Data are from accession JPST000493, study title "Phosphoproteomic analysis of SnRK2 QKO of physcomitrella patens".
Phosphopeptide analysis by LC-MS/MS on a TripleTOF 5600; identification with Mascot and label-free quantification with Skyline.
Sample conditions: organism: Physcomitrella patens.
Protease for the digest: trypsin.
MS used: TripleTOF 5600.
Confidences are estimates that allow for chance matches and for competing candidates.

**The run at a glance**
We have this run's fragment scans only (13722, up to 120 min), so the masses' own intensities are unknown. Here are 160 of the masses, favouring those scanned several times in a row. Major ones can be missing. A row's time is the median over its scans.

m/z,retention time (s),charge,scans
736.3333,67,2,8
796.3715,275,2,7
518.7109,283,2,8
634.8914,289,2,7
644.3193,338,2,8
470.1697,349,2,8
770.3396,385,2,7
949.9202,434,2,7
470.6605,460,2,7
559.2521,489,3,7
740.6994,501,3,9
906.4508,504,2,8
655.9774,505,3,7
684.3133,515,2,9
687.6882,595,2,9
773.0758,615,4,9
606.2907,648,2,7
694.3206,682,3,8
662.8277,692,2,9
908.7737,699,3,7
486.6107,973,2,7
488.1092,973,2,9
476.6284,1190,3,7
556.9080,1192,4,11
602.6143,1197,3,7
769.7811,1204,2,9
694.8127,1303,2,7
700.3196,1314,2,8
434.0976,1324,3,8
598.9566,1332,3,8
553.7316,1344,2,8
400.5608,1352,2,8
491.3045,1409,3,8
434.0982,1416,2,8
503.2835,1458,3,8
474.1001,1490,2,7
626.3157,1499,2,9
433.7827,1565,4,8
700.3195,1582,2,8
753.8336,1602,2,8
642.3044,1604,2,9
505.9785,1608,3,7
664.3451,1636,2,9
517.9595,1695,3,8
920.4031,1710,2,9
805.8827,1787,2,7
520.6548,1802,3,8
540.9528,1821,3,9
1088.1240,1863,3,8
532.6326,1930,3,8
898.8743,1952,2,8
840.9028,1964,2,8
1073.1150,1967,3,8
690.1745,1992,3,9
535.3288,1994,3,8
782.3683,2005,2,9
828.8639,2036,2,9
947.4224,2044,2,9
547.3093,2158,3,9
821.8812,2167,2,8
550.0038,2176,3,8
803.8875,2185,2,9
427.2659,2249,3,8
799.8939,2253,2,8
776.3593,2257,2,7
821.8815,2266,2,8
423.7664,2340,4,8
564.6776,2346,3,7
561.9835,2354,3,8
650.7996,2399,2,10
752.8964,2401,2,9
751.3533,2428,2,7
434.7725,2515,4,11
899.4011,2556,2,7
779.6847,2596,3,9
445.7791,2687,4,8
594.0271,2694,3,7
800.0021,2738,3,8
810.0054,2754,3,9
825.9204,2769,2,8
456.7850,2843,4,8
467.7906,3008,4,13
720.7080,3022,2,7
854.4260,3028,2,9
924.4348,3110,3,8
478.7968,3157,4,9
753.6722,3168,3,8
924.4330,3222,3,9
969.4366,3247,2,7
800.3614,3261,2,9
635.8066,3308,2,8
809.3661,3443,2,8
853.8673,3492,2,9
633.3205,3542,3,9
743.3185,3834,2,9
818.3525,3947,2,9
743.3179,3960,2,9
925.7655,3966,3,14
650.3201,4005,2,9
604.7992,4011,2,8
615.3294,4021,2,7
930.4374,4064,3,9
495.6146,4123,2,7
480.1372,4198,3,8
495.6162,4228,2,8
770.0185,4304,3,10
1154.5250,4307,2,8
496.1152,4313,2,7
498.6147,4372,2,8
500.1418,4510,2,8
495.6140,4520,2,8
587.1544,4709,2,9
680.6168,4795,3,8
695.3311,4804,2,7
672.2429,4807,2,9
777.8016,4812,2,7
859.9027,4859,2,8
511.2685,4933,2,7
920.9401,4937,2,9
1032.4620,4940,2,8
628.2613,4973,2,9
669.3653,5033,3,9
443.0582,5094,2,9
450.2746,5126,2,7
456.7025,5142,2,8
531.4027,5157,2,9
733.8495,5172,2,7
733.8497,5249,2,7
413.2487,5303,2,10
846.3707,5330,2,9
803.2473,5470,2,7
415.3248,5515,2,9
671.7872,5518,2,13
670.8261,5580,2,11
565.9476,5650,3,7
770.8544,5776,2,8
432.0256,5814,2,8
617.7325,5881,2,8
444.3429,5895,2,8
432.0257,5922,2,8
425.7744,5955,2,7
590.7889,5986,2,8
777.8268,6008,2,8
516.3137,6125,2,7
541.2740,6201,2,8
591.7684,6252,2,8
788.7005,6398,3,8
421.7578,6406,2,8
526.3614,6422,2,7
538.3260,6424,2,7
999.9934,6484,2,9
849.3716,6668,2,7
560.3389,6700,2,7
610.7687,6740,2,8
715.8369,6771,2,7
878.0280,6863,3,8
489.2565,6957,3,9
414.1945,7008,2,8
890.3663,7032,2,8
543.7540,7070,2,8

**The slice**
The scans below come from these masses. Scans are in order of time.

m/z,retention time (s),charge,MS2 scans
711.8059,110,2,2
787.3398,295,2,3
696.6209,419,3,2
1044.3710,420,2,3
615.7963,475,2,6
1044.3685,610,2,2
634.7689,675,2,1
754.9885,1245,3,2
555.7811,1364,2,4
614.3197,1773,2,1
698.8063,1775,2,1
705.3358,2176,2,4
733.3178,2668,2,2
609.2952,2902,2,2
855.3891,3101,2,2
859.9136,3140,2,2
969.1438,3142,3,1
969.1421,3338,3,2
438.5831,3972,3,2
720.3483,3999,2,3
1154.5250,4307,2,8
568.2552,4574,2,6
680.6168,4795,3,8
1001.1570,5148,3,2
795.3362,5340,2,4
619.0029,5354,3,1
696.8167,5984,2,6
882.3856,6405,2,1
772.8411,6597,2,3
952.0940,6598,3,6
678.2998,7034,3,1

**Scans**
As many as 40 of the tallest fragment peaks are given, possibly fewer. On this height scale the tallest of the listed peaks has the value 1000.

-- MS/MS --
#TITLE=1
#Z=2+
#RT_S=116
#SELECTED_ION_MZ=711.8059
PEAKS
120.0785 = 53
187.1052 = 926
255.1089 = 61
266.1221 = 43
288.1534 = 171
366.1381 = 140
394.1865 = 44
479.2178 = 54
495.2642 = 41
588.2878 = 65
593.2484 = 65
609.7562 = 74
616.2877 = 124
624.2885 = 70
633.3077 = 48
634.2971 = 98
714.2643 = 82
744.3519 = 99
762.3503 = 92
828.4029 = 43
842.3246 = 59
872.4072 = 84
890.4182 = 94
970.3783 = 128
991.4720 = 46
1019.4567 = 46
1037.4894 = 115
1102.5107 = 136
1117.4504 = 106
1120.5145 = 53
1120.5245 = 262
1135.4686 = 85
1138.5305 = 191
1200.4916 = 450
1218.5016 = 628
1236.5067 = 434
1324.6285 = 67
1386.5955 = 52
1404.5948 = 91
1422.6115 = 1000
Best match: EGS(+79.97)QLHQQFTPA
Match confidence: 99%
What each peak is:
- precursor, 1422.6115
- y2, 187.1052
- b10-H2O, 1218.5016
- b10, 1236.5067
- b10-H3PO4, 1138.5305
- y3, 288.1534
- b8-H2O, 970.3783
- b9-H3PO4, 1037.4894
- b9-H2O, 1117.4504
- b6-H3PO4, 634.2971
- b8-H3PO4, 890.4182
- b7-H3PO4, 762.3503
- b9, 1135.4686
- b6-H2O, 714.2643
- b10-H2O 2+, 609.7562
- b7-H2O, 842.3246
- Imm-F, 120.0785
- HQQ internal, 394.1865
- y7, 828.4029

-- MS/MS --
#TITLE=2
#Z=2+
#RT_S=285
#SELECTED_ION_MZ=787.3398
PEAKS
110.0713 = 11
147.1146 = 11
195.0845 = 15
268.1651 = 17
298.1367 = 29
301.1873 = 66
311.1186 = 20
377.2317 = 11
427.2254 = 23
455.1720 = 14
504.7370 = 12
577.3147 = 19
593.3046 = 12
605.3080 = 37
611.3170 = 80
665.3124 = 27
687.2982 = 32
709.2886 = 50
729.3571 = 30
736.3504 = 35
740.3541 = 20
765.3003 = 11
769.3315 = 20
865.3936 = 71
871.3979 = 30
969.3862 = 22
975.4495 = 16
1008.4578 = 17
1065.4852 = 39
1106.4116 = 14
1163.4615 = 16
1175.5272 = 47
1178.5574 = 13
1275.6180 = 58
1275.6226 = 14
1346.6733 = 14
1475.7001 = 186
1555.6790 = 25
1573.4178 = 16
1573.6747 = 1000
Best match: (+42.01)-SAPLGHMEPSGS(+79.97)PGK
Match confidence: 90%
Could also be: (+42.01)-SAPLGHMEPS(+79.97)GSPGK 5%
What each peak is for the leading candidate:
- precursor, 1573.6747
- y7-H3PO4, 611.3170
- b8, 865.3936
- y3, 301.1873
- y13-H3PO4, 1275.6180
- y7, 709.2886
- b12-H3PO4, 1175.5272
- y11-H3PO4, 1065.4852
- b6, 605.3080
- b7, 736.3504
- y13 2+, 687.2982
- y9-H3PO4, 871.3979
- b3, 298.1367
- b14-H3PO4 2+, 665.3124
- y5-H3PO4, 427.2254
- y9, 969.3862
- y8-H3PO4, 740.3541
- a6, 577.3147
- y10-H3PO4, 1008.4578
- PLG internal, 268.1651
- y11, 1163.4615
- GHME internal, 455.1720
- y10, 1106.4116
- y14-H3PO4, 1346.6733
- y12-H3PO4, 1178.5574
- y10-H3PO4 2+, 504.7370
- Imm-H, 110.0713
- y1, 147.1146

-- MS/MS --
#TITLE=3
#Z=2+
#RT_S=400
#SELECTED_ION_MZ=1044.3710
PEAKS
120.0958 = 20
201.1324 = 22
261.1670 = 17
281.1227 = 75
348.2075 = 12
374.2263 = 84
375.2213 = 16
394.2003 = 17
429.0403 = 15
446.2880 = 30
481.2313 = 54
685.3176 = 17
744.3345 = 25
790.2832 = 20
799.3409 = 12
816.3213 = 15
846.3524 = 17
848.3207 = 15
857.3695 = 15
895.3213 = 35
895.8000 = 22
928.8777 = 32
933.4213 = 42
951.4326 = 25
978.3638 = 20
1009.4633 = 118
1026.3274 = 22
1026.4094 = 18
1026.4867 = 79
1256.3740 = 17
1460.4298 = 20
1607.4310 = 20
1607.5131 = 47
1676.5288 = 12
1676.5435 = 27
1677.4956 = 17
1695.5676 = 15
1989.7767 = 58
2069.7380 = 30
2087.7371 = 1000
Best match: EEKEES(+79.97)DDDDMGFSLFD
Match confidence: 90%
What each peak is:
- precursor, 2087.7371
- y4, 481.2313
- b13, 1607.5131
- b15-H2O 2+, 895.3213
- b16-H3PO4 2+, 928.8777
- b15-NH3 2+, 895.8000
- b12, 1460.4298
- y6, 685.3176
- y3, 394.2003
- b14-NH3, 1677.4956
- b14-H2O, 1676.5288

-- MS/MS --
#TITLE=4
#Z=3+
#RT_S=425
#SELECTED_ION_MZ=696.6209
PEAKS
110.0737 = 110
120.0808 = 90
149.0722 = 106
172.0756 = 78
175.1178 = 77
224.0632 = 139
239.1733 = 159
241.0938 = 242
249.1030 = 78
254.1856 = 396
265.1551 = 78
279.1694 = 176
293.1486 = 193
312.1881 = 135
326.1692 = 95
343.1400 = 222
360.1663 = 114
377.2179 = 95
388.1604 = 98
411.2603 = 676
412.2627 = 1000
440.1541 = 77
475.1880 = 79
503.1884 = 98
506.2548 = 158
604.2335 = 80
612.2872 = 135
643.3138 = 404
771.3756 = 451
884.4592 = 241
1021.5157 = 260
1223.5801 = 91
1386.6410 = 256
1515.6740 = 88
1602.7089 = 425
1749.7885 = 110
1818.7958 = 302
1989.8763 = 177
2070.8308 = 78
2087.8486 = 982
Best match: GNS(+79.97)FSEYSDHIQHETTR
Match confidence: 85%
Could also be: GNSFS(+79.97)EYSDHIQHETTR 15%
What each peak is for the leading candidate:
- precursor, 2087.8486
- y6, 771.3756
- y13, 1602.7089
- y5, 643.3138
- y15-H3PO4, 1818.7958
- y8, 1021.5157
- y11, 1386.6410
- b3-H3PO4, 241.0938
- y7, 884.4592
- y4, 506.2548
- y10 2+, 612.2872
- Imm-H, 110.0737
- y14, 1749.7885
- b4-H3PO4, 388.1604
- YSDH internal, 503.1884
- y3, 377.2179
- y10, 1223.5801
- Imm-F, 120.0808
- y12, 1515.6740
- b6-H3PO4, 604.2335
- b5-H3PO4, 475.1880
- y1, 175.1178

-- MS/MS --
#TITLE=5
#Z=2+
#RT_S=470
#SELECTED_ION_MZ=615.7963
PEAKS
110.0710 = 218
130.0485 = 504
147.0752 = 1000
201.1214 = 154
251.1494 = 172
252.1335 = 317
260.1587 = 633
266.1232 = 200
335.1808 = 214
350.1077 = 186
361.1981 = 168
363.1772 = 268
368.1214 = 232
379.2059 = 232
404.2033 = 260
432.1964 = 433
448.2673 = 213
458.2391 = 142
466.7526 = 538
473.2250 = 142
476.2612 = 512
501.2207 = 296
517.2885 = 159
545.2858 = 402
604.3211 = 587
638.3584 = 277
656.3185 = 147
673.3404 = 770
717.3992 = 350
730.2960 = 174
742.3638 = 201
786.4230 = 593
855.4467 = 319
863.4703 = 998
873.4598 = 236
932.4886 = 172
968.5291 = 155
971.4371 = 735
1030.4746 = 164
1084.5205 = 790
Best match: LSS(+79.97)PGAHLQIQ
Match confidence: 99%
What each peak is:
- y1, 147.0752
- y8, 863.4703
- b10, 1084.5205
- b9, 971.4371
- y2, 260.1587
- PGAHLQ internal, 604.3211
- y9-H3PO4 2+, 466.7526
- PGAHL internal, 476.2612
- y1-NH3, 130.0485
- y5, 638.3584
- PGAH internal, 363.1772
- b9-H3PO4, 873.4598
- HLQ internal, 379.2059
- b3, 368.1214
- Imm-H, 110.0710
- GAH internal, 266.1232
- b3-H2O, 350.1077
- b7, 730.2960
- HL internal, 251.1494
- y9-H3PO4, 932.4886
- y9, 1030.4746
- b2, 201.1214

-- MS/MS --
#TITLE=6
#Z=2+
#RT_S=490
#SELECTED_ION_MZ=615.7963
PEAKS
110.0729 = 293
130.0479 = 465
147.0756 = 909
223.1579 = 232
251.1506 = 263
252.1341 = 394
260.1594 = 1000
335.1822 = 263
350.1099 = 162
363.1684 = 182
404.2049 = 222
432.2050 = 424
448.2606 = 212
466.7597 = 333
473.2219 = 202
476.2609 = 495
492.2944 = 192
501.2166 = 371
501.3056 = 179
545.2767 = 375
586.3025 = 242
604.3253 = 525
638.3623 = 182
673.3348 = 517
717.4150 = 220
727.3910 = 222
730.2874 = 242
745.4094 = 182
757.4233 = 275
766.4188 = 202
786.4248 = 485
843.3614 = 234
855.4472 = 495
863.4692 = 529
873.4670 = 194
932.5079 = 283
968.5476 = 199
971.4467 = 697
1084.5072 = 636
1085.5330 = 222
The same precursor as scan 5 and at about the same time. Recurring here: scan 5's b7, b9, b10, y1, y2, y5 and y8.
Best match: LSS(+79.97)PGAHLQIQ
Match confidence: 50%
Could also be: LS(+79.97)SPGAHLQIQ 50%
What each peak is for the leading candidate:
- y2, 260.1594
- y1, 147.0756
- b9, 971.4467
- b10, 1084.5072
- y8, 863.4692
- PGAHL internal, 476.2609
- y1-NH3, 130.0479
- y9-H3PO4 2+, 466.7597
- Imm-H, 110.0729
- y9-H3PO4, 932.5079
- HL internal, 251.1506
- b7, 730.2874
- b8, 843.3614
- y7, 766.4188
- b9-H3PO4, 873.4670
- HLQI internal, 492.2944
- y5, 638.3623
- b8-H3PO4, 745.4094
- y4, 501.3056
- b3-H2O, 350.1099

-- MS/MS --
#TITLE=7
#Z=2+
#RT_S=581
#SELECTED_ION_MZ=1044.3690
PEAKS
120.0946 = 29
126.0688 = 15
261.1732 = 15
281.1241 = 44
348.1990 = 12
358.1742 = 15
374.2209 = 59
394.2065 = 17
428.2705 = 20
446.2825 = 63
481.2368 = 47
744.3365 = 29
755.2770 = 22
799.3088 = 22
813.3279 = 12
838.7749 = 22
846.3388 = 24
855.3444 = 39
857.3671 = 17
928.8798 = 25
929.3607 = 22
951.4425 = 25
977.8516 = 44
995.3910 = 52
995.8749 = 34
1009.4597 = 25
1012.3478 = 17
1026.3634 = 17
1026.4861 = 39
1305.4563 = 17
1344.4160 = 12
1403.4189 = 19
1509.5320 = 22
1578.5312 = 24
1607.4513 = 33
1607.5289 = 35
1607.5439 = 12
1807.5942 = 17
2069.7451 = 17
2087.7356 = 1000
Best match: EEKEES(+79.97)DDDDMGFSLFD
Match confidence: 90%
What each peak is:
- precursor, 2087.7356
- precursor-H3PO4 2+, 995.3910
- y4, 481.2368
- b16 2+, 977.8516
- b15-H3PO4 2+, 855.3444
- b13, 1607.5289
- b16-H3PO4 2+, 928.8798
- b13-H3PO4, 1509.5320
- b13-H3PO4 2+, 755.2770
- b14-H2O 2+, 838.7749
- b11, 1403.4189
- b11-H3PO4, 1305.4563
- b15, 1807.5942

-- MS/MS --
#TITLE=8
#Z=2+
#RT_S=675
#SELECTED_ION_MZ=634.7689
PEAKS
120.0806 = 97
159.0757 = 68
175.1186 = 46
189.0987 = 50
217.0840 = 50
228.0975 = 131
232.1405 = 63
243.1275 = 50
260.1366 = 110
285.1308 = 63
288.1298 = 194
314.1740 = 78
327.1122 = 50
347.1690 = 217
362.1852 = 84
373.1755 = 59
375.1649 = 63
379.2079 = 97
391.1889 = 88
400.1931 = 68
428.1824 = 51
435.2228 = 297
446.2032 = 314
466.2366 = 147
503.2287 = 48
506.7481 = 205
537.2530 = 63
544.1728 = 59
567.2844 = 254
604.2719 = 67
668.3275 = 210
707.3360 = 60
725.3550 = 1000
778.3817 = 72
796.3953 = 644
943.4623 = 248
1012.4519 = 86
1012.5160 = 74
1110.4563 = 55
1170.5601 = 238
Best match: SAS(+79.97)FAGTTSFGR
Match confidence: 99%
What each peak is:
- y7, 725.3550
- y8, 796.3953
- b5-H3PO4, 446.2032
- y5, 567.2844
- y9, 943.4623
- y6, 668.3275
- y10-H3PO4 2+, 506.7481
- y4, 466.2366
- b3-H3PO4, 228.0975
- Imm-F, 120.0806
- y3, 379.2079
- y3-NH3, 362.1852
- y8-H2O, 778.3817
- b2, 159.0757
- b7-H3PO4, 604.2719
- b4-H3PO4, 375.1649
- y2, 232.1405
- y7-H2O, 707.3360
- b5, 544.1728
- y10, 1110.4563
- b6-H3PO4, 503.2287
- y1, 175.1186

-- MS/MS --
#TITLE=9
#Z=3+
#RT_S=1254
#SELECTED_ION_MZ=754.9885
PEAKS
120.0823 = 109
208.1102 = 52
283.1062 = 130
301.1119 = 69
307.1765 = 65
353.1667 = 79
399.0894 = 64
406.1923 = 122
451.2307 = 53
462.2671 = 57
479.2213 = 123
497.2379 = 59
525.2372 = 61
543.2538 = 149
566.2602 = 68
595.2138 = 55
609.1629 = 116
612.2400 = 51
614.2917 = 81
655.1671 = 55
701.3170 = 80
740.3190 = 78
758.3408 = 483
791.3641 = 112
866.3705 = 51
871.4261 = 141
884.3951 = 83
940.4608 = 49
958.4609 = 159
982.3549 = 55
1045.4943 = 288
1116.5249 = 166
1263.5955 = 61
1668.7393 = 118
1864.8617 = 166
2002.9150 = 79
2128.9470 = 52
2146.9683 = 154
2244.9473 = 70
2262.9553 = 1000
Best match: SGSS(+79.97)PVSSGSSFASSLGSAHGSDK
Match confidence: 65%
Could also be: SGS(+79.97)SPVSSGSSFASSLGSAHGSDK 15%; S(+79.97)GSSPVSSGSSFASSLGSAHGSDK 15%
What each peak is for the leading candidate:
- precursor, 2262.9553
- y8, 758.3408
- y11, 1045.4943
- y12, 1116.5249
- y20, 1864.8617
- y10, 958.4609
- y5, 543.2538
- y9, 871.4261
- y4, 406.1923
- y18, 1668.7393
- y17 2+, 791.3641
- Imm-F, 120.0823
- y19 2+, 884.3951
- y6, 614.2917
- y7, 701.3170
- y8-H2O, 740.3190
- b4-H3PO4, 301.1119
- b4, 399.0894
- y5-H2O, 525.2372
- y13, 1263.5955
- b6-H3PO4, 497.2379
- b6, 595.2138
- b11-H2O, 982.3549
- y10-H2O, 940.4608

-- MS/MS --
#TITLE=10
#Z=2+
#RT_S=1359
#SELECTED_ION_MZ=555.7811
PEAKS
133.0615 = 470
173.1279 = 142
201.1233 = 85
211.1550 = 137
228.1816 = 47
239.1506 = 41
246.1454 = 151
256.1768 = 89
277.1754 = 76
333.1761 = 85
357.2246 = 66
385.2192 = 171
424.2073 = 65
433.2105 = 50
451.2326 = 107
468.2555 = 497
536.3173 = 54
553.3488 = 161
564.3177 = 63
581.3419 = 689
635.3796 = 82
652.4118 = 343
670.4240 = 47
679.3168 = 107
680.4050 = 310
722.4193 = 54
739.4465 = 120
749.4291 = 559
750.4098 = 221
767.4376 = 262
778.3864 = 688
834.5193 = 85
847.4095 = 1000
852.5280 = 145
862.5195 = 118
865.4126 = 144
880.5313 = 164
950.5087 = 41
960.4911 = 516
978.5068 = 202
Best match: RVET(+79.97)LVSIN
Match confidence: 99%
What each peak is:
- b7-H2O, 847.4095
- b5-H3PO4, 581.3419
- b6, 778.3864
- b8-H2O, 960.4911
- b4-H3PO4, 468.2555
- y1, 133.0615
- b6-H3PO4, 680.4050
- b7-H3PO4, 767.4376
- b8, 978.5068
- b3, 385.2192
- b8-H3PO4, 880.5313
- y2, 246.1454
- b7, 865.4126
- SI-CO internal, 173.1279
- b5, 679.3168
- b2, 256.1768
- y3, 333.1761
- SI internal, 201.1233
- a3, 357.2246
- b7-H2O 2+, 424.2073
- b7 2+, 433.2105
- a2, 228.1816
- b2-NH3, 239.1506
- a8, 950.5087

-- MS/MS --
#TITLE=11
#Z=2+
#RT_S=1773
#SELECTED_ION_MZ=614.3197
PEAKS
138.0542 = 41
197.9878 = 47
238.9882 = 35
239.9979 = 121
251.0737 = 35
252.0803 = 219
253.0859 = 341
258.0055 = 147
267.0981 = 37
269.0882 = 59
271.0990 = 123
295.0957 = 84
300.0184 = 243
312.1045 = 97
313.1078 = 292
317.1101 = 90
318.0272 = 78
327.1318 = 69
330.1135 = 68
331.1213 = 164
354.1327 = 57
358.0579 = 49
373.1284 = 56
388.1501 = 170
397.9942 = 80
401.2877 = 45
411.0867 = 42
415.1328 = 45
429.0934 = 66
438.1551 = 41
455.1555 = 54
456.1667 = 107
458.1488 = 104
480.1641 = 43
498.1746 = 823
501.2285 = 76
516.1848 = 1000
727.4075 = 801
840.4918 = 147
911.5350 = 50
Best match: DSNALPNDLIR
Match confidence: 75%
What each peak is:
- y6, 727.4075
- b4, 388.1501
- y7, 840.4918
- b3, 317.1101
- b5, 501.2285
- PND internal, 327.1318
- y8, 911.5350
- y3, 401.2877

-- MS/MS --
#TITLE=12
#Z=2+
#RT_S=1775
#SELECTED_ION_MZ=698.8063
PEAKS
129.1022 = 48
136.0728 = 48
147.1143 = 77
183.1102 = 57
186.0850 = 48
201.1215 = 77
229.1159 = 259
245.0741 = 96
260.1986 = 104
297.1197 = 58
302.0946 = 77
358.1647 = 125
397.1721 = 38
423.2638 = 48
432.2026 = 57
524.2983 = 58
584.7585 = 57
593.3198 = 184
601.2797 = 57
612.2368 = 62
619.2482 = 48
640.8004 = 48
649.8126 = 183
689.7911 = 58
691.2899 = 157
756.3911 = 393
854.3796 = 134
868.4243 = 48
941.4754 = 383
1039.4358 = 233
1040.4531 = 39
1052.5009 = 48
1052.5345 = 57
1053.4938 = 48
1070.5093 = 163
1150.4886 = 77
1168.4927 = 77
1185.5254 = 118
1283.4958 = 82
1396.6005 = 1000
Best match: LDEGQYS(+79.97)TYIK
Match confidence: 65%
Could also be: LDEGQYST(+79.97)YIK 30%
What each peak is for the leading candidate:
- y6-H3PO4, 756.3911
- y8-H3PO4, 941.4754
- b2, 229.1159
- y8, 1039.4358
- y5-H3PO4, 593.3198
- precursor-H3PO4 2+, 649.8126
- y9-H3PO4, 1070.5093
- y6, 854.3796
- b3, 358.1647
- y10-H3PO4, 1185.5254
- y2, 260.1986
- y10, 1283.4958
- y9-H2O, 1150.4886
- y9, 1168.4927
- y1, 147.1143
- a2, 201.1215
- y4, 524.2983
- precursor-H2O 2+, 689.7911
- y9 2+, 584.7585
- y3, 423.2638
- y1-H2O, 129.1022
- Imm-Y, 136.0728
- b4-H2O, 397.1721

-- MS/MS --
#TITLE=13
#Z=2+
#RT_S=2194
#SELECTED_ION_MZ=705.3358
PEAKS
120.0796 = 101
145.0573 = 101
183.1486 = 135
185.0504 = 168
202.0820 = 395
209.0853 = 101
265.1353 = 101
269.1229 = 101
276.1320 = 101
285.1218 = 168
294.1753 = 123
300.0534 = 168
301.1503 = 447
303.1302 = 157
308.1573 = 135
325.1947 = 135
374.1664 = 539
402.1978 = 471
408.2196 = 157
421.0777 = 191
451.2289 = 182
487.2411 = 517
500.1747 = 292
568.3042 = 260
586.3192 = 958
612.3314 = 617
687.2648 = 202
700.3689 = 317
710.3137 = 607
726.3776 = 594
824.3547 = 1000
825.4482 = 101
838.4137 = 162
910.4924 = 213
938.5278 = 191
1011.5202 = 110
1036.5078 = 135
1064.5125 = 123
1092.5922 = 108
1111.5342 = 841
Best match: SSQALVNPITVS(+79.97)N
Match confidence: 99%
What each peak is:
- y7, 824.3547
- b6, 586.3192
- y6-H3PO4, 612.3314
- y6, 710.3137
- y7-H3PO4, 726.3776
- b4, 374.1664
- y4-H3PO4, 402.1978
- y3-H3PO4, 301.1503
- y2-H3PO4, 202.0820
- b7, 700.3689
- y4, 500.1747
- b6-H2O, 568.3042
- b9, 910.4924
- y9-H3PO4, 938.5278
- b3-H2O, 285.1218
- b3, 303.1302
- y9, 1036.5078
- y8-H3PO4, 825.4482

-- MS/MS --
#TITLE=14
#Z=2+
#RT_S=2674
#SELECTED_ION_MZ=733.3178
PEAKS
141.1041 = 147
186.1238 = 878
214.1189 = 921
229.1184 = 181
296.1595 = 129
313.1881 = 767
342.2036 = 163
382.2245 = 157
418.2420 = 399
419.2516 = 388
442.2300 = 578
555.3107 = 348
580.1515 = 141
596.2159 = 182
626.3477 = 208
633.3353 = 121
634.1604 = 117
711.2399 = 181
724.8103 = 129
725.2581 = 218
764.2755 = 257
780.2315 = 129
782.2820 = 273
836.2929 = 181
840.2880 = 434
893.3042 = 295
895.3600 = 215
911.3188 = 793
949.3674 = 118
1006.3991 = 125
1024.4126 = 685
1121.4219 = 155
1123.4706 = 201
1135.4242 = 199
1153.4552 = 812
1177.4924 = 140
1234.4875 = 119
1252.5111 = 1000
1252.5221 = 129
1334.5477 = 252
Best match: NVVEIADC(+305.07)GQL
Match confidence: 80%
What each peak is:
- b2, 214.1189
- a2, 186.1238
- y8, 1153.4552
- y6, 911.3188
- b3, 313.1881
- y7, 1024.4126
- b4, 442.2300
- y5, 840.2880
- b5, 555.3107
- y6-H2O, 893.3042
- b10, 1334.5477
- y4, 725.2581
- b6, 626.3477
- y8-H2O, 1135.4242
- VE internal, 229.1184
- VEI internal, 342.2036
- b3-NH3, 296.1595
- precursor-NH3 2+, 724.8103
- y9, 1252.5221
- y7-H2O, 1006.3991
- y9-H2O, 1234.4875

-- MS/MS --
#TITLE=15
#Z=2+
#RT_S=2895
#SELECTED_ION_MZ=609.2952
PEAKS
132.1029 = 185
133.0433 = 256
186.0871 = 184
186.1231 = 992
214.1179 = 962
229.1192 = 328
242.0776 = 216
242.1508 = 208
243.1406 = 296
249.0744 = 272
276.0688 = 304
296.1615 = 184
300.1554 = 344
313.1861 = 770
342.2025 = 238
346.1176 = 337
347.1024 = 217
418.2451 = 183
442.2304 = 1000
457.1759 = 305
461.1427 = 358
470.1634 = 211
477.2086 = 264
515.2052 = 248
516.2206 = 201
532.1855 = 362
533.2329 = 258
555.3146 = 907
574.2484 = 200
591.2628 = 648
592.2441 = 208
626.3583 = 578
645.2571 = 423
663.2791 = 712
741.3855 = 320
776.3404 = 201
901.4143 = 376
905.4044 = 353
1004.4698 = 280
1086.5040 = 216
Best match: NVVEIADC(+57.02)GQL
Match confidence: 99%
What each peak is:
- b4, 442.2304
- a2, 186.1231
- b2, 214.1179
- b5, 555.3146
- b3, 313.1861
- y6, 663.2791
- b6, 626.3583
- y6-H2O, 645.2571
- b8, 901.4143
- DC(+57.02)GQ internal, 461.1427
- y8, 905.4044
- y3-NH3, 300.1554
- C(+57.02)GQ internal, 346.1176
- VE internal, 229.1192
- b7, 741.3855
- y9, 1004.4698
- y4, 477.2086
- Imm-C(cam), 133.0433
- VEI internal, 342.2025
- ADC(+57.02) internal, 347.1024
- b10, 1086.5040
- y2-H2O, 242.1508
- y5, 592.2441
- y1, 132.1029
- GQ internal, 186.0871
- b3-NH3, 296.1615

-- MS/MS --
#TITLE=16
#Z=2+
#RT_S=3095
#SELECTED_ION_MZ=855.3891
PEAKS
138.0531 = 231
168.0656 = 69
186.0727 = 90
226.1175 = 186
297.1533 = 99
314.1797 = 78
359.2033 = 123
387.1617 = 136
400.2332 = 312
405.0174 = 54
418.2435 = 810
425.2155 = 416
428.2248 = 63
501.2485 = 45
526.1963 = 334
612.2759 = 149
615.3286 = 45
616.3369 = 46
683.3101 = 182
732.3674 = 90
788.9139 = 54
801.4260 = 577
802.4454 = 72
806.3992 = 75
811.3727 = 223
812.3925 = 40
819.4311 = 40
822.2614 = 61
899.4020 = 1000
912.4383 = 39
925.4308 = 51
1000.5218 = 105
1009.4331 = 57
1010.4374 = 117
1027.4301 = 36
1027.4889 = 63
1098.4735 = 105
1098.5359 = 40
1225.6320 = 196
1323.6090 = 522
Best match: (-17.03)-QFQPQAQPYIS(+79.97)PSR
Match confidence: 90%
What each peak is:
- y7, 899.4020
- y7-H3PO4, 801.4260
- y11, 1323.6090
- QPQA internal, 425.2155
- y4, 526.1963
- b7, 811.3727
- y11-H3PO4, 1225.6320
- QP internal, 226.1175
- b6, 683.3101
- b5, 612.2759
- b3, 387.1617
- y3, 359.2033
- y8-NH3, 1010.4374
- y9-H3PO4, 1000.5218
- PQA internal, 297.1533
- precursor-H3PO4 2+, 806.3992
- y4-H3PO4, 428.2248
- FQPQ internal, 501.2485

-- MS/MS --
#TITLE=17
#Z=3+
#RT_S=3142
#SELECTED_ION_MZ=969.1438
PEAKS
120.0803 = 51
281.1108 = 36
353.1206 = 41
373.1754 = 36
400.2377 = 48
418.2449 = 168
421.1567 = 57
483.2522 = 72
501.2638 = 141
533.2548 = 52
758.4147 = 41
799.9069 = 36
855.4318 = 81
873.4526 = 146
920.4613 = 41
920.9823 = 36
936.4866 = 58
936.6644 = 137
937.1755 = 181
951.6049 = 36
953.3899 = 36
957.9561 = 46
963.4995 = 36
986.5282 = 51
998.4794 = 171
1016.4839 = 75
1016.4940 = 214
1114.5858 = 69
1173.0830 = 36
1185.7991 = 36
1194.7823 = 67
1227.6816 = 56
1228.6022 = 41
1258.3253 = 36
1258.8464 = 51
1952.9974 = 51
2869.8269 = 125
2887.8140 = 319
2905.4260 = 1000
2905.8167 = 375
Best match: KGS(+79.97)PLPSSYTLDSQHIQIPTSQPTSR
Match confidence: 50%
What each peak is:
- precursor, 2905.4260
- y8, 873.4526
- y8-H2O, 855.4318
- y10, 1114.5858
- precursor-H3PO4 3+, 936.4866
- y11, 1227.6816
- y9, 986.5282
- y22 2+, 1228.6022
- b3, 353.1206

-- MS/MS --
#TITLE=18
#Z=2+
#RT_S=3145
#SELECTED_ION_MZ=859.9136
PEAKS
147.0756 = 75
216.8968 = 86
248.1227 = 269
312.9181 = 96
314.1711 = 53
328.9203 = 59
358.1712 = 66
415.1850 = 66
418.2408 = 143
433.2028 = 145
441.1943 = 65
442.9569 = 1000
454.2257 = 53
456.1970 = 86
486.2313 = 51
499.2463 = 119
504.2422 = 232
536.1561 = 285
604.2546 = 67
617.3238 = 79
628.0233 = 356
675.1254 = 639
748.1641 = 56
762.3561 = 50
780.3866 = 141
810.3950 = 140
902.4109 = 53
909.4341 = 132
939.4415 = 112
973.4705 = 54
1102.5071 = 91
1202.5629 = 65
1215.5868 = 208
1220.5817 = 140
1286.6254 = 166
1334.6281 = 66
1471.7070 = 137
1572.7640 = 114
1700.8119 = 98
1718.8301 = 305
Best match: ASQATGVSAEAENLNEK
Match confidence: 40%
What each peak is:
- b12, 1102.5071
- y5, 617.3238
- b4, 358.1712
- b11, 973.4705
- b10, 902.4109

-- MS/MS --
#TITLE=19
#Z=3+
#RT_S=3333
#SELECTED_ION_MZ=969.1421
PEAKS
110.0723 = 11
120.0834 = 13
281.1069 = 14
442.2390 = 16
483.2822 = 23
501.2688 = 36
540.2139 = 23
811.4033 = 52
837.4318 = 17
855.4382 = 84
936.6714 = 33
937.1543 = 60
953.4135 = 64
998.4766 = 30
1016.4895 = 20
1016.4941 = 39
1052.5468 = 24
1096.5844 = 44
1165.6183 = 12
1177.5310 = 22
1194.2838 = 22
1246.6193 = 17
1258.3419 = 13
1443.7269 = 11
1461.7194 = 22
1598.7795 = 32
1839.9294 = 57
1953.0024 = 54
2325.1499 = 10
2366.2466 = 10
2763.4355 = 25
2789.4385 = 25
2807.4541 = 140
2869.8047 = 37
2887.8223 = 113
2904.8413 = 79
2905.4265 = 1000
Best match: KGSPLPSSYTLDSQHIQIPTSQPTS(+79.97)R
Match confidence: 60%
Could also be: KGSPLPSSYTLDSQHIQIPTSQPT(+79.97)SR 25%
What each peak is for the leading candidate:
- y8-H3PO4, 855.4382
- y8, 953.4135
- b17, 1839.9294
- b18, 1953.0024
- y10-H3PO4, 1096.5844
- b15, 1598.7795
- y4, 540.2139
- y10-NH3, 1177.5310
- b14, 1461.7194
- b12, 1246.6193
- y4-H3PO4, 442.2390
- b14-H2O, 1443.7269
- Imm-H, 110.0723
- y21-H3PO4, 2325.1499

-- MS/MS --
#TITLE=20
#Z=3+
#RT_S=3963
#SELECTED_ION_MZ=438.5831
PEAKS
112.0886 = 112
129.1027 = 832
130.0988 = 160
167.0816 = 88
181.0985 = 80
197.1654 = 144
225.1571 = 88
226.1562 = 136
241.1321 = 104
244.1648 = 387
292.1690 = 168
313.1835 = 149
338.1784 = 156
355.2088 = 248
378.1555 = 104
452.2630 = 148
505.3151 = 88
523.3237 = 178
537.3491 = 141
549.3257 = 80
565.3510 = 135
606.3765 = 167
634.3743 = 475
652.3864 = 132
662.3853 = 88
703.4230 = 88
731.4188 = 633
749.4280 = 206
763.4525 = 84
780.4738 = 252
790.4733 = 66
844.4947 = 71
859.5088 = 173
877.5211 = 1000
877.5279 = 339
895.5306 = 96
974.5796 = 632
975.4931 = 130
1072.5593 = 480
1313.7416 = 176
Best match: KIPPTRPIS(+79.97)PK
Match confidence: 98%
What each peak is:
- y1-H2O, 129.1027
- y9-H3PO4, 974.5796
- y9, 1072.5593
- y2, 244.1648
- y8-H3PO4, 877.5279
- y7-H3PO4, 780.4738
- PTR internal, 355.2088
- y5-H3PO4, 523.3237
- precursor, 1313.7416
- y3-H3PO4, 313.1835
- PPTR internal, 452.2630
- b5, 537.3491
- y2-H2O, 226.1562
- y8, 975.4931
- b2-NH3, 225.1571

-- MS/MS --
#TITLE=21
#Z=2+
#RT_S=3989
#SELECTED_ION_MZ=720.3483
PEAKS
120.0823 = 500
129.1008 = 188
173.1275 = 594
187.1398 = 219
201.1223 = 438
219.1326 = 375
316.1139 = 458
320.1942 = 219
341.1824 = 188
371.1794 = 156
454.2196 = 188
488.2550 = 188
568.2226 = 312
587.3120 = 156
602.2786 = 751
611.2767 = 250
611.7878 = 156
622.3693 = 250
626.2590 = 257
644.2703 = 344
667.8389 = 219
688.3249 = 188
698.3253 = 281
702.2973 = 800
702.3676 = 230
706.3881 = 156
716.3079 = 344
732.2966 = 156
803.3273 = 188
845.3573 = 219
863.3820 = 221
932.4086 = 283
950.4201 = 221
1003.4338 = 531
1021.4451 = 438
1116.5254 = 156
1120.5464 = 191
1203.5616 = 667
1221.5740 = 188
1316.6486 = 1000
Best match: TVAEDAEFSAVTLS
Match confidence: 90%
What each peak is:
- b13-H2O, 1316.6486
- b12-H2O, 1203.5616
- a2, 173.1275
- b10-H2O, 1003.4338
- Imm-F, 120.0823
- AED internal, 316.1139
- b2, 201.1223
- b10, 1021.4451
- y2, 219.1326
- b7, 716.3079
- b9-H2O, 932.4086
- b8, 863.3820
- b9, 950.4201
- b8-H2O, 845.3573
- b12, 1221.5740
- y7-H2O, 706.3881

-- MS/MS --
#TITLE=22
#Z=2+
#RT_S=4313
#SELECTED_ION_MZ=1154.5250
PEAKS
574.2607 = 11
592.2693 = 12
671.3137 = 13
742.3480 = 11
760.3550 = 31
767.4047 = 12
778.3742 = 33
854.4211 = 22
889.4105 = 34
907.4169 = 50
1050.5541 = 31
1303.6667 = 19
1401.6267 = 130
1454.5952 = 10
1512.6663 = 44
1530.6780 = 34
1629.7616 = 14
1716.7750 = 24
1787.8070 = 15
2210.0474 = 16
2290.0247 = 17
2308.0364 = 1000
Best match: FGASSAASVEPSS(+79.97)PVSSYADALK
Match confidence: 70%
Could also be: FGASSAASVEPS(+79.97)SPVSSYADALK 20%
What each peak is for the leading candidate:
- precursor, 2308.0364
- y13, 1401.6267
- b10, 907.4169
- y14-H2O, 1512.6663
- y14, 1530.6780
- b10-H2O, 889.4105
- b9, 778.3742
- y10, 1050.5541
- b9-H2O, 760.3550
- y16, 1716.7750
- y8, 854.4211
- y13-H3PO4, 1303.6667
- y17, 1787.8070
- y15, 1629.7616
- b7, 592.2693
- y7, 767.4047
- b7-H2O, 574.2607
- b15, 1454.5952

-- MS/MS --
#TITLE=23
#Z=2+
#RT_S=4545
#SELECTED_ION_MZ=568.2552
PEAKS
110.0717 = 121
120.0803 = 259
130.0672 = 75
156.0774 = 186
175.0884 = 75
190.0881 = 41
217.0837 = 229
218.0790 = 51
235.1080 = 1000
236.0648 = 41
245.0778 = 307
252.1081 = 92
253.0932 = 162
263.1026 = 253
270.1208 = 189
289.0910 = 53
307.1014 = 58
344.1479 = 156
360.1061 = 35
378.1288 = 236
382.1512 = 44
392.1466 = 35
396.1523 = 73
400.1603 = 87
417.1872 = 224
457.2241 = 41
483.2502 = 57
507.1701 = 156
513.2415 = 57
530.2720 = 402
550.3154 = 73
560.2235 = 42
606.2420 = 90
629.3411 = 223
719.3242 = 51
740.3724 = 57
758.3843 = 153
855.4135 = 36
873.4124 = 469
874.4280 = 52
Best match: not identified

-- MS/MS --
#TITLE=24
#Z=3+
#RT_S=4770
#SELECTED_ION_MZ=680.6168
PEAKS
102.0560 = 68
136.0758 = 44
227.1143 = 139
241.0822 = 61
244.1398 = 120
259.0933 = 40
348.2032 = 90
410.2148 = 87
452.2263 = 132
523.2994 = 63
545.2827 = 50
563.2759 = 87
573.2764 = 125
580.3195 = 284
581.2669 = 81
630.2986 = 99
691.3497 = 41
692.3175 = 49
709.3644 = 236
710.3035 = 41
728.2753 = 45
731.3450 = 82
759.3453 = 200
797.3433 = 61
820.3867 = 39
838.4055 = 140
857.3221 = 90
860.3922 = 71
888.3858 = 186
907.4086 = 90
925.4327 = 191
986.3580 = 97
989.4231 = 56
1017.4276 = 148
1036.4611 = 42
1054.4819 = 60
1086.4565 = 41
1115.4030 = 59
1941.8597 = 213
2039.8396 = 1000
Best match: SRPS(+79.97)YGEEESEEGGYRK
Match confidence: 99%
What each peak is:
- precursor, 2039.8396
- y5, 580.3195
- y6, 709.3644
- b7-H3PO4, 759.3453
- y8, 925.4327
- b8-H3PO4, 888.3858
- b9-H3PO4, 1017.4276
- y7, 838.4055
- b2-NH3, 227.1143
- b5-H3PO4, 573.2764
- b2, 244.1398
- b6-H3PO4, 630.2986
- b8, 986.3580
- b7, 857.3221
- b4-H3PO4, 410.2148
- Imm-E, 102.0560
- y4, 523.2994
- EE-H2O internal, 241.0822
- y9, 1054.4819
- b9, 1115.4030
- b6, 728.2753
- Imm-Y, 136.0758
- y9-H2O, 1036.4611
- y6-H2O, 691.3497
- EE internal, 259.0933
- y7-H2O, 820.3867

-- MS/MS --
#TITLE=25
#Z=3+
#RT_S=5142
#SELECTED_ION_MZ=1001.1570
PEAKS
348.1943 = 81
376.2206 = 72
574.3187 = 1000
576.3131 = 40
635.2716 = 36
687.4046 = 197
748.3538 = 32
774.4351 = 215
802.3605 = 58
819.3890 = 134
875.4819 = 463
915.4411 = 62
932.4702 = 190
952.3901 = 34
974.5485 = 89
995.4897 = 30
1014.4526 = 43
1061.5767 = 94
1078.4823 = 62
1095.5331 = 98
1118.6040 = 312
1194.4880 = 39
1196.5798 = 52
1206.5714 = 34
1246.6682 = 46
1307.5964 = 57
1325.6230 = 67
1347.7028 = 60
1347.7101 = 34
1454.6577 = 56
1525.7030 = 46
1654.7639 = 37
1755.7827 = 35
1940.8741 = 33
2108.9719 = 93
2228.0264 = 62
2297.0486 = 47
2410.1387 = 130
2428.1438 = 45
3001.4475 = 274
Best match: AIYIDNEIYTEEAETQGSVTSLPTTQK
Match confidence: 99%
What each peak is:
- y5, 574.3187
- y8, 875.4819
- y11, 1118.6040
- precursor, 3001.4475
- y7, 774.4351
- y6, 687.4046
- b8, 932.4702
- b7, 819.3890
- b22-H2O, 2410.1387
- b9, 1095.5331
- y10, 1061.5767
- b19-H2O, 2108.9719
- y9, 974.5485
- b3, 348.1943
- y3, 376.2206
- b11, 1325.6230
- b20, 2228.0264
- b8-NH3, 915.4411
- b7-NH3, 802.3605
- b12, 1454.6577
- b10, 1196.5798
- b21-H2O, 2297.0486
- b13, 1525.7030
- y12, 1246.6682
- b22, 2428.1438
- b14, 1654.7639
- b15, 1755.7827
- y13, 1347.7101
- b17, 1940.8741
- precursor-NH3 3+, 995.4897

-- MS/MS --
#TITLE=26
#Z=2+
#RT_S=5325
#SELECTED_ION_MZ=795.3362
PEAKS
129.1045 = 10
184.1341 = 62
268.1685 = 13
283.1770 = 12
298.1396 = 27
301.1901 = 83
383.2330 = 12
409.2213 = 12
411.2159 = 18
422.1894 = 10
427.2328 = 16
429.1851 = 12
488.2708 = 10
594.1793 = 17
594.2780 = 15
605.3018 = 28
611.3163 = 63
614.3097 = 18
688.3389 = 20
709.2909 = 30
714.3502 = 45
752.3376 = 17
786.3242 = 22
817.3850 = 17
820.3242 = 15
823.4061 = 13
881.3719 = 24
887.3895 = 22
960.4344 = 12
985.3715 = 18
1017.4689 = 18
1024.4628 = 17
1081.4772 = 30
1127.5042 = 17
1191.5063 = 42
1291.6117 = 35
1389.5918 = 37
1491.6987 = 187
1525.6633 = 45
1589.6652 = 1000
Compared with scan 2, this peptide measures about 15.99 Da heavier. Shared peaks include scan 2's b3, b6, y3 and y7. Shifted by that mass: that scan's b7 to 752.3376, b8 to 881.3719, y9 to 985.3715.
Best match: (+42.01)-SAPLGHM(+15.99)EPSGS(+79.97)PGK
Match confidence: 95%
What each peak is:
- precursor, 1589.6652
- y3, 301.1901
- y7-H3PO4, 611.3163
- b12-H3PO4, 1191.5063
- y13, 1389.5918
- y13-H3PO4, 1291.6117
- y7, 709.2909
- y11-H3PO4, 1081.4772
- b6, 605.3018
- b3, 298.1396
- b8, 881.3719
- y9-H3PO4, 887.3895
- precursor-H2O 2+, 786.3242
- b7-CH4SO, 688.3389
- y9, 985.3715
- b4, 411.2159
- b7, 752.3376
- b8-CH4SO, 817.3850
- y10-H3PO4, 1024.4628
- y5-H3PO4, 427.2328
- y8-H2O, 820.3242
- b9-H2O, 960.4344
- y3-H2O, 283.1770

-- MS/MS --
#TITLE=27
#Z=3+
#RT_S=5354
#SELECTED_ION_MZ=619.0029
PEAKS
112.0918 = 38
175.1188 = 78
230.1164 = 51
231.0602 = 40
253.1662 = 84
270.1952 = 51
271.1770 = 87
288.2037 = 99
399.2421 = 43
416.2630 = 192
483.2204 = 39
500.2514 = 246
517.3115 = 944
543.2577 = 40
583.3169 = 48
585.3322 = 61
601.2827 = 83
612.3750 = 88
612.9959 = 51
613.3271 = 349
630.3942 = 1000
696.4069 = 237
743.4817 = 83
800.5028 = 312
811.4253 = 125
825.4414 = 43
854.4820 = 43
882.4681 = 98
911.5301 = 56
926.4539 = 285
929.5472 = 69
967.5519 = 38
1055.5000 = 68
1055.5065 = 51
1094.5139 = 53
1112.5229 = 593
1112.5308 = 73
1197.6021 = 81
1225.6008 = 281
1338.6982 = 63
Best match: DDLRLPTDEGLLTQIR
Match confidence: 99%
What each peak is:
- y5, 630.3942
- y4, 517.3115
- b10, 1112.5229
- b5, 613.3271
- y7, 800.5028
- b8, 926.4539
- b11, 1225.6008
- b4, 500.2514
- y3, 416.2630
- b7, 811.4253
- y2, 288.2037
- y5-H2O, 612.3750
- y2-NH3, 271.1770
- y6, 743.4817
- y1, 175.1188
- y8, 929.5472
- b9, 1055.5000
- b12, 1338.6982
- a5, 585.3322
- y8-H2O, 911.5301
- b10-H2O, 1094.5139
- y2-H2O, 270.1952
- precursor-H2O 3+, 612.9959
- y3-NH3, 399.2421
- b2, 231.0602
- b4-NH3, 483.2204

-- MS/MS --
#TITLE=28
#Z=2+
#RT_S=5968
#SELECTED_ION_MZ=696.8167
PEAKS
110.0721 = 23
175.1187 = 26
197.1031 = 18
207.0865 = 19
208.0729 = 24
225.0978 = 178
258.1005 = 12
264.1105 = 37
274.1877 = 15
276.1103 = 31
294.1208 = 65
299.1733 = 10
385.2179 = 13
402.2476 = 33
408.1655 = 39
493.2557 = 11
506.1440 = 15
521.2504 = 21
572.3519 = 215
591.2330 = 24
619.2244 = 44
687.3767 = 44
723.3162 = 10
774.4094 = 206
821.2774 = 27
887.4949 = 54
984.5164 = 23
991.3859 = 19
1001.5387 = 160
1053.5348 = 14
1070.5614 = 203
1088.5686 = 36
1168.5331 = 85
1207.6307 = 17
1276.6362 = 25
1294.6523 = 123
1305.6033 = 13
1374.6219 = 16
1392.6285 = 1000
Best match: SHS(+79.97)NISDGIQVR
Match confidence: 99%
What each peak is:
- precursor, 1392.6285
- y5, 572.3519
- y7, 774.4094
- y10-H3PO4, 1070.5614
- b2, 225.0978
- y9, 1001.5387
- y10, 1168.5331
- b3-H3PO4, 294.1208
- y8, 887.4949
- y6, 687.3767
- b5, 619.2244
- b4-H3PO4, 408.1655
- y3, 402.2476
- b7, 821.2774
- y1, 175.1187
- a5, 591.2330
- y9-NH3, 984.5164
- Imm-H, 110.0721
- b5-H3PO4, 521.2504
- b9, 991.3859
- b2-H2O, 207.0865
- a2, 197.1031
- y11-H3PO4, 1207.6307
- y2, 274.1877
- b4, 506.1440
- y11, 1305.6033
- y3-NH3, 385.2179
- GIQ internal, 299.1733
- b7-H3PO4, 723.3162

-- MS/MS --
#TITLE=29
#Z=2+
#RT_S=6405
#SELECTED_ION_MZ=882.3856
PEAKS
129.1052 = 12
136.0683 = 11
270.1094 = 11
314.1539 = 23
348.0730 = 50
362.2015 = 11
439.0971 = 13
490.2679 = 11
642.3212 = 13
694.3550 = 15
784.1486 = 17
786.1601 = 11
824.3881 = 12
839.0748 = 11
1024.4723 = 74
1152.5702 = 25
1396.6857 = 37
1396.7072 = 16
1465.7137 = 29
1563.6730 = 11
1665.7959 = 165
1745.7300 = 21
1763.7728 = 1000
Best match: AES(+79.97)PFKGGSEGFQNTK
Match confidence: 90%
What each peak is:
- precursor, 1763.7728
- y10, 1024.4723
- y13, 1396.6857
- y14-H3PO4, 1465.7137
- y11, 1152.5702
- y6, 694.3550
- b6-H3PO4, 642.3212
- y14, 1563.6730
- b3-H3PO4, 270.1094
- y3, 362.2015
- y4, 490.2679

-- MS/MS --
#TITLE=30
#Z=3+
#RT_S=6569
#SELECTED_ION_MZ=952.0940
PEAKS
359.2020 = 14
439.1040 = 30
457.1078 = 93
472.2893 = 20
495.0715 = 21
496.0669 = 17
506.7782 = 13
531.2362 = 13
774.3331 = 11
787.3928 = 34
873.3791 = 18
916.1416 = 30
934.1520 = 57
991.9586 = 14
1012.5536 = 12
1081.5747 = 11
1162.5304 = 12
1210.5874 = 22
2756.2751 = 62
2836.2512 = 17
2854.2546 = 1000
Best match: KSEADNEVNETTEVES(+79.97)PKGEEISPR
Match confidence: 85%
What each peak is:
- precursor, 2854.2546
- y7, 787.3928
- y11-H3PO4, 1210.5874
- y4, 472.2893
- b8, 873.3791
- y3, 359.2020
- b5, 531.2362
- y9 2+, 506.7782
- y9, 1012.5536
- y20 2+, 1162.5304
- y10-H3PO4, 1081.5747
- b7, 774.3331

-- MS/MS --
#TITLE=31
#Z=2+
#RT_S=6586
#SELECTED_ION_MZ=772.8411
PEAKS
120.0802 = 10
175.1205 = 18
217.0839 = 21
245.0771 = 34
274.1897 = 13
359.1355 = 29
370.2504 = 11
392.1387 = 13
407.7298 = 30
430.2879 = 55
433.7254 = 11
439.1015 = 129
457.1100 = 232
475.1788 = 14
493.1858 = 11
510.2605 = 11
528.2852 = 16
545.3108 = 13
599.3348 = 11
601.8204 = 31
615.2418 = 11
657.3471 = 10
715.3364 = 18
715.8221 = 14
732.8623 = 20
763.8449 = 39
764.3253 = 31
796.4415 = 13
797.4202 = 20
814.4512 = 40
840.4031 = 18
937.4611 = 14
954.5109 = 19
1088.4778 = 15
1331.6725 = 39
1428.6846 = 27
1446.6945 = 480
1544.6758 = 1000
Best match: DEFTAS(+79.97)PTADVRR
Match confidence: 95%
What each peak is:
- precursor, 1544.6758
- y3, 430.2879
- y7, 814.4512
- precursor-H2O 2+, 763.8449
- y12-H3PO4, 1331.6725
- b2, 245.0771
- precursor-NH3 2+, 764.3253
- y11-H3PO4 2+, 601.8204
- y7 2+, 407.7298
- a2, 217.0839
- y7-NH3, 797.4202
- y9-H3PO4, 954.5109
- y12 2+, 715.3364
- y1, 175.1205
- y4-NH3, 528.2852
- b4-H2O, 475.1788
- b3, 392.1387
- y4, 545.3108
- y7-H2O, 796.4415
- b4, 493.1858
- y5-NH3, 599.3348
- Imm-F, 120.0802

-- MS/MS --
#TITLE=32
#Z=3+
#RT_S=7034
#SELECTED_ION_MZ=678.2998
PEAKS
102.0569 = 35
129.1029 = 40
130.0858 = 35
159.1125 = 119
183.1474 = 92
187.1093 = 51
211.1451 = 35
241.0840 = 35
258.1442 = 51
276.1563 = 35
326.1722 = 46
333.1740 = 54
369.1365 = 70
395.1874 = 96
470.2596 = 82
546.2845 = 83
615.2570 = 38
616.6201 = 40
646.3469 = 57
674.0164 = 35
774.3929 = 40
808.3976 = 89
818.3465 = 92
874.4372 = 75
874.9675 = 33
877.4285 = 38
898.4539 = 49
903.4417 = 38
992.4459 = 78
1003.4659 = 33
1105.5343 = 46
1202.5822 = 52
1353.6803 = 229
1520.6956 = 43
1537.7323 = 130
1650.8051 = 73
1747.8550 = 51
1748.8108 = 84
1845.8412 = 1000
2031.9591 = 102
Best match: EEQVEEEEQEQAGEIEK
Match confidence: 90%
What each peak is:
- b3-H2O, 369.1365
- y6, 646.3469
- y2-H2O, 258.1442
- y1-H2O, 129.1029
- y7, 774.3929
- b5, 615.2570
- y8, 903.4417
- y2, 276.1563
- y1-NH3, 130.0858
- b2-H2O, 241.0840
- a1, 102.0569

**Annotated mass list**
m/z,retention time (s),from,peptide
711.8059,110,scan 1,EGS(+79.97)QLHQQFTPA
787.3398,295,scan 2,(+42.01)-SAPLGHMEPSGS(+79.97)PGK (site uncertain)
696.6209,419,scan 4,GNS(+79.97)FSEYSDHIQHETTR (site uncertain)
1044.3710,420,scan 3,EEKEES(+79.97)DDDDMGFSLFD
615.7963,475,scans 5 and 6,LSS(+79.97)PGAHLQIQ
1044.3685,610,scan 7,EEKEES(+79.97)DDDDMGFSLFD
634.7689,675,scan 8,SAS(+79.97)FAGTTSFGR
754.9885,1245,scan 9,SGSS(+79.97)PVSSGSSFASSLGSAHGSDK (site uncertain)
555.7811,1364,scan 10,RVET(+79.97)LVSIN
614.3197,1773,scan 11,DSNALPNDLIR (uncertain)
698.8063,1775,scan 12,LDEGQYS(+79.97)TYIK (site uncertain)
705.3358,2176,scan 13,SSQALVNPITVS(+79.97)N
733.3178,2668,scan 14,NVVEIADC(+305.07)GQL (uncertain)
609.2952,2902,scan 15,NVVEIADC(+57.02)GQL
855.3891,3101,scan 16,(-17.03)-QFQPQAQPYIS(+79.97)PSR
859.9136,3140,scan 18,ASQATGVSAEAENLNEK (only a guess)
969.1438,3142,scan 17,KGS(+79.97)PLPSSYTLDSQHIQIPTSQPTSR (only a guess)
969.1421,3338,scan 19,KGSPLPSSYTLDSQHIQIPTSQPTS(+79.97)R (site uncertain)
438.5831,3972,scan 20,KIPPTRPIS(+79.97)PK
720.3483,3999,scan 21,TVAEDAEFSAVTLS
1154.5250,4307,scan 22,FGASSAASVEPSS(+79.97)PVSSYADALK (site uncertain)
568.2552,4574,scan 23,not assigned
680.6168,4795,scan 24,SRPS(+79.97)YGEEESEEGGYRK
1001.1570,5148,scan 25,AIYIDNEIYTEEAETQGSVTSLPTTQK
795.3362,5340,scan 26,(+42.01)-SAPLGHM(+15.99)EPSGS(+79.97)PGK
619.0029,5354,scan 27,DDLRLPTDEGLLTQIR
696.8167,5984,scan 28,SHS(+79.97)NISDGIQVR
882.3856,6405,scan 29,AES(+79.97)PFKGGSEGFQNTK
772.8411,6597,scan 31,DEFTAS(+79.97)PTADVRR
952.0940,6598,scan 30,KSEADNEVNETTEVES(+79.97)PKGEEISPR
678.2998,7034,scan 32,EEQVEEEEQEQAGEIEK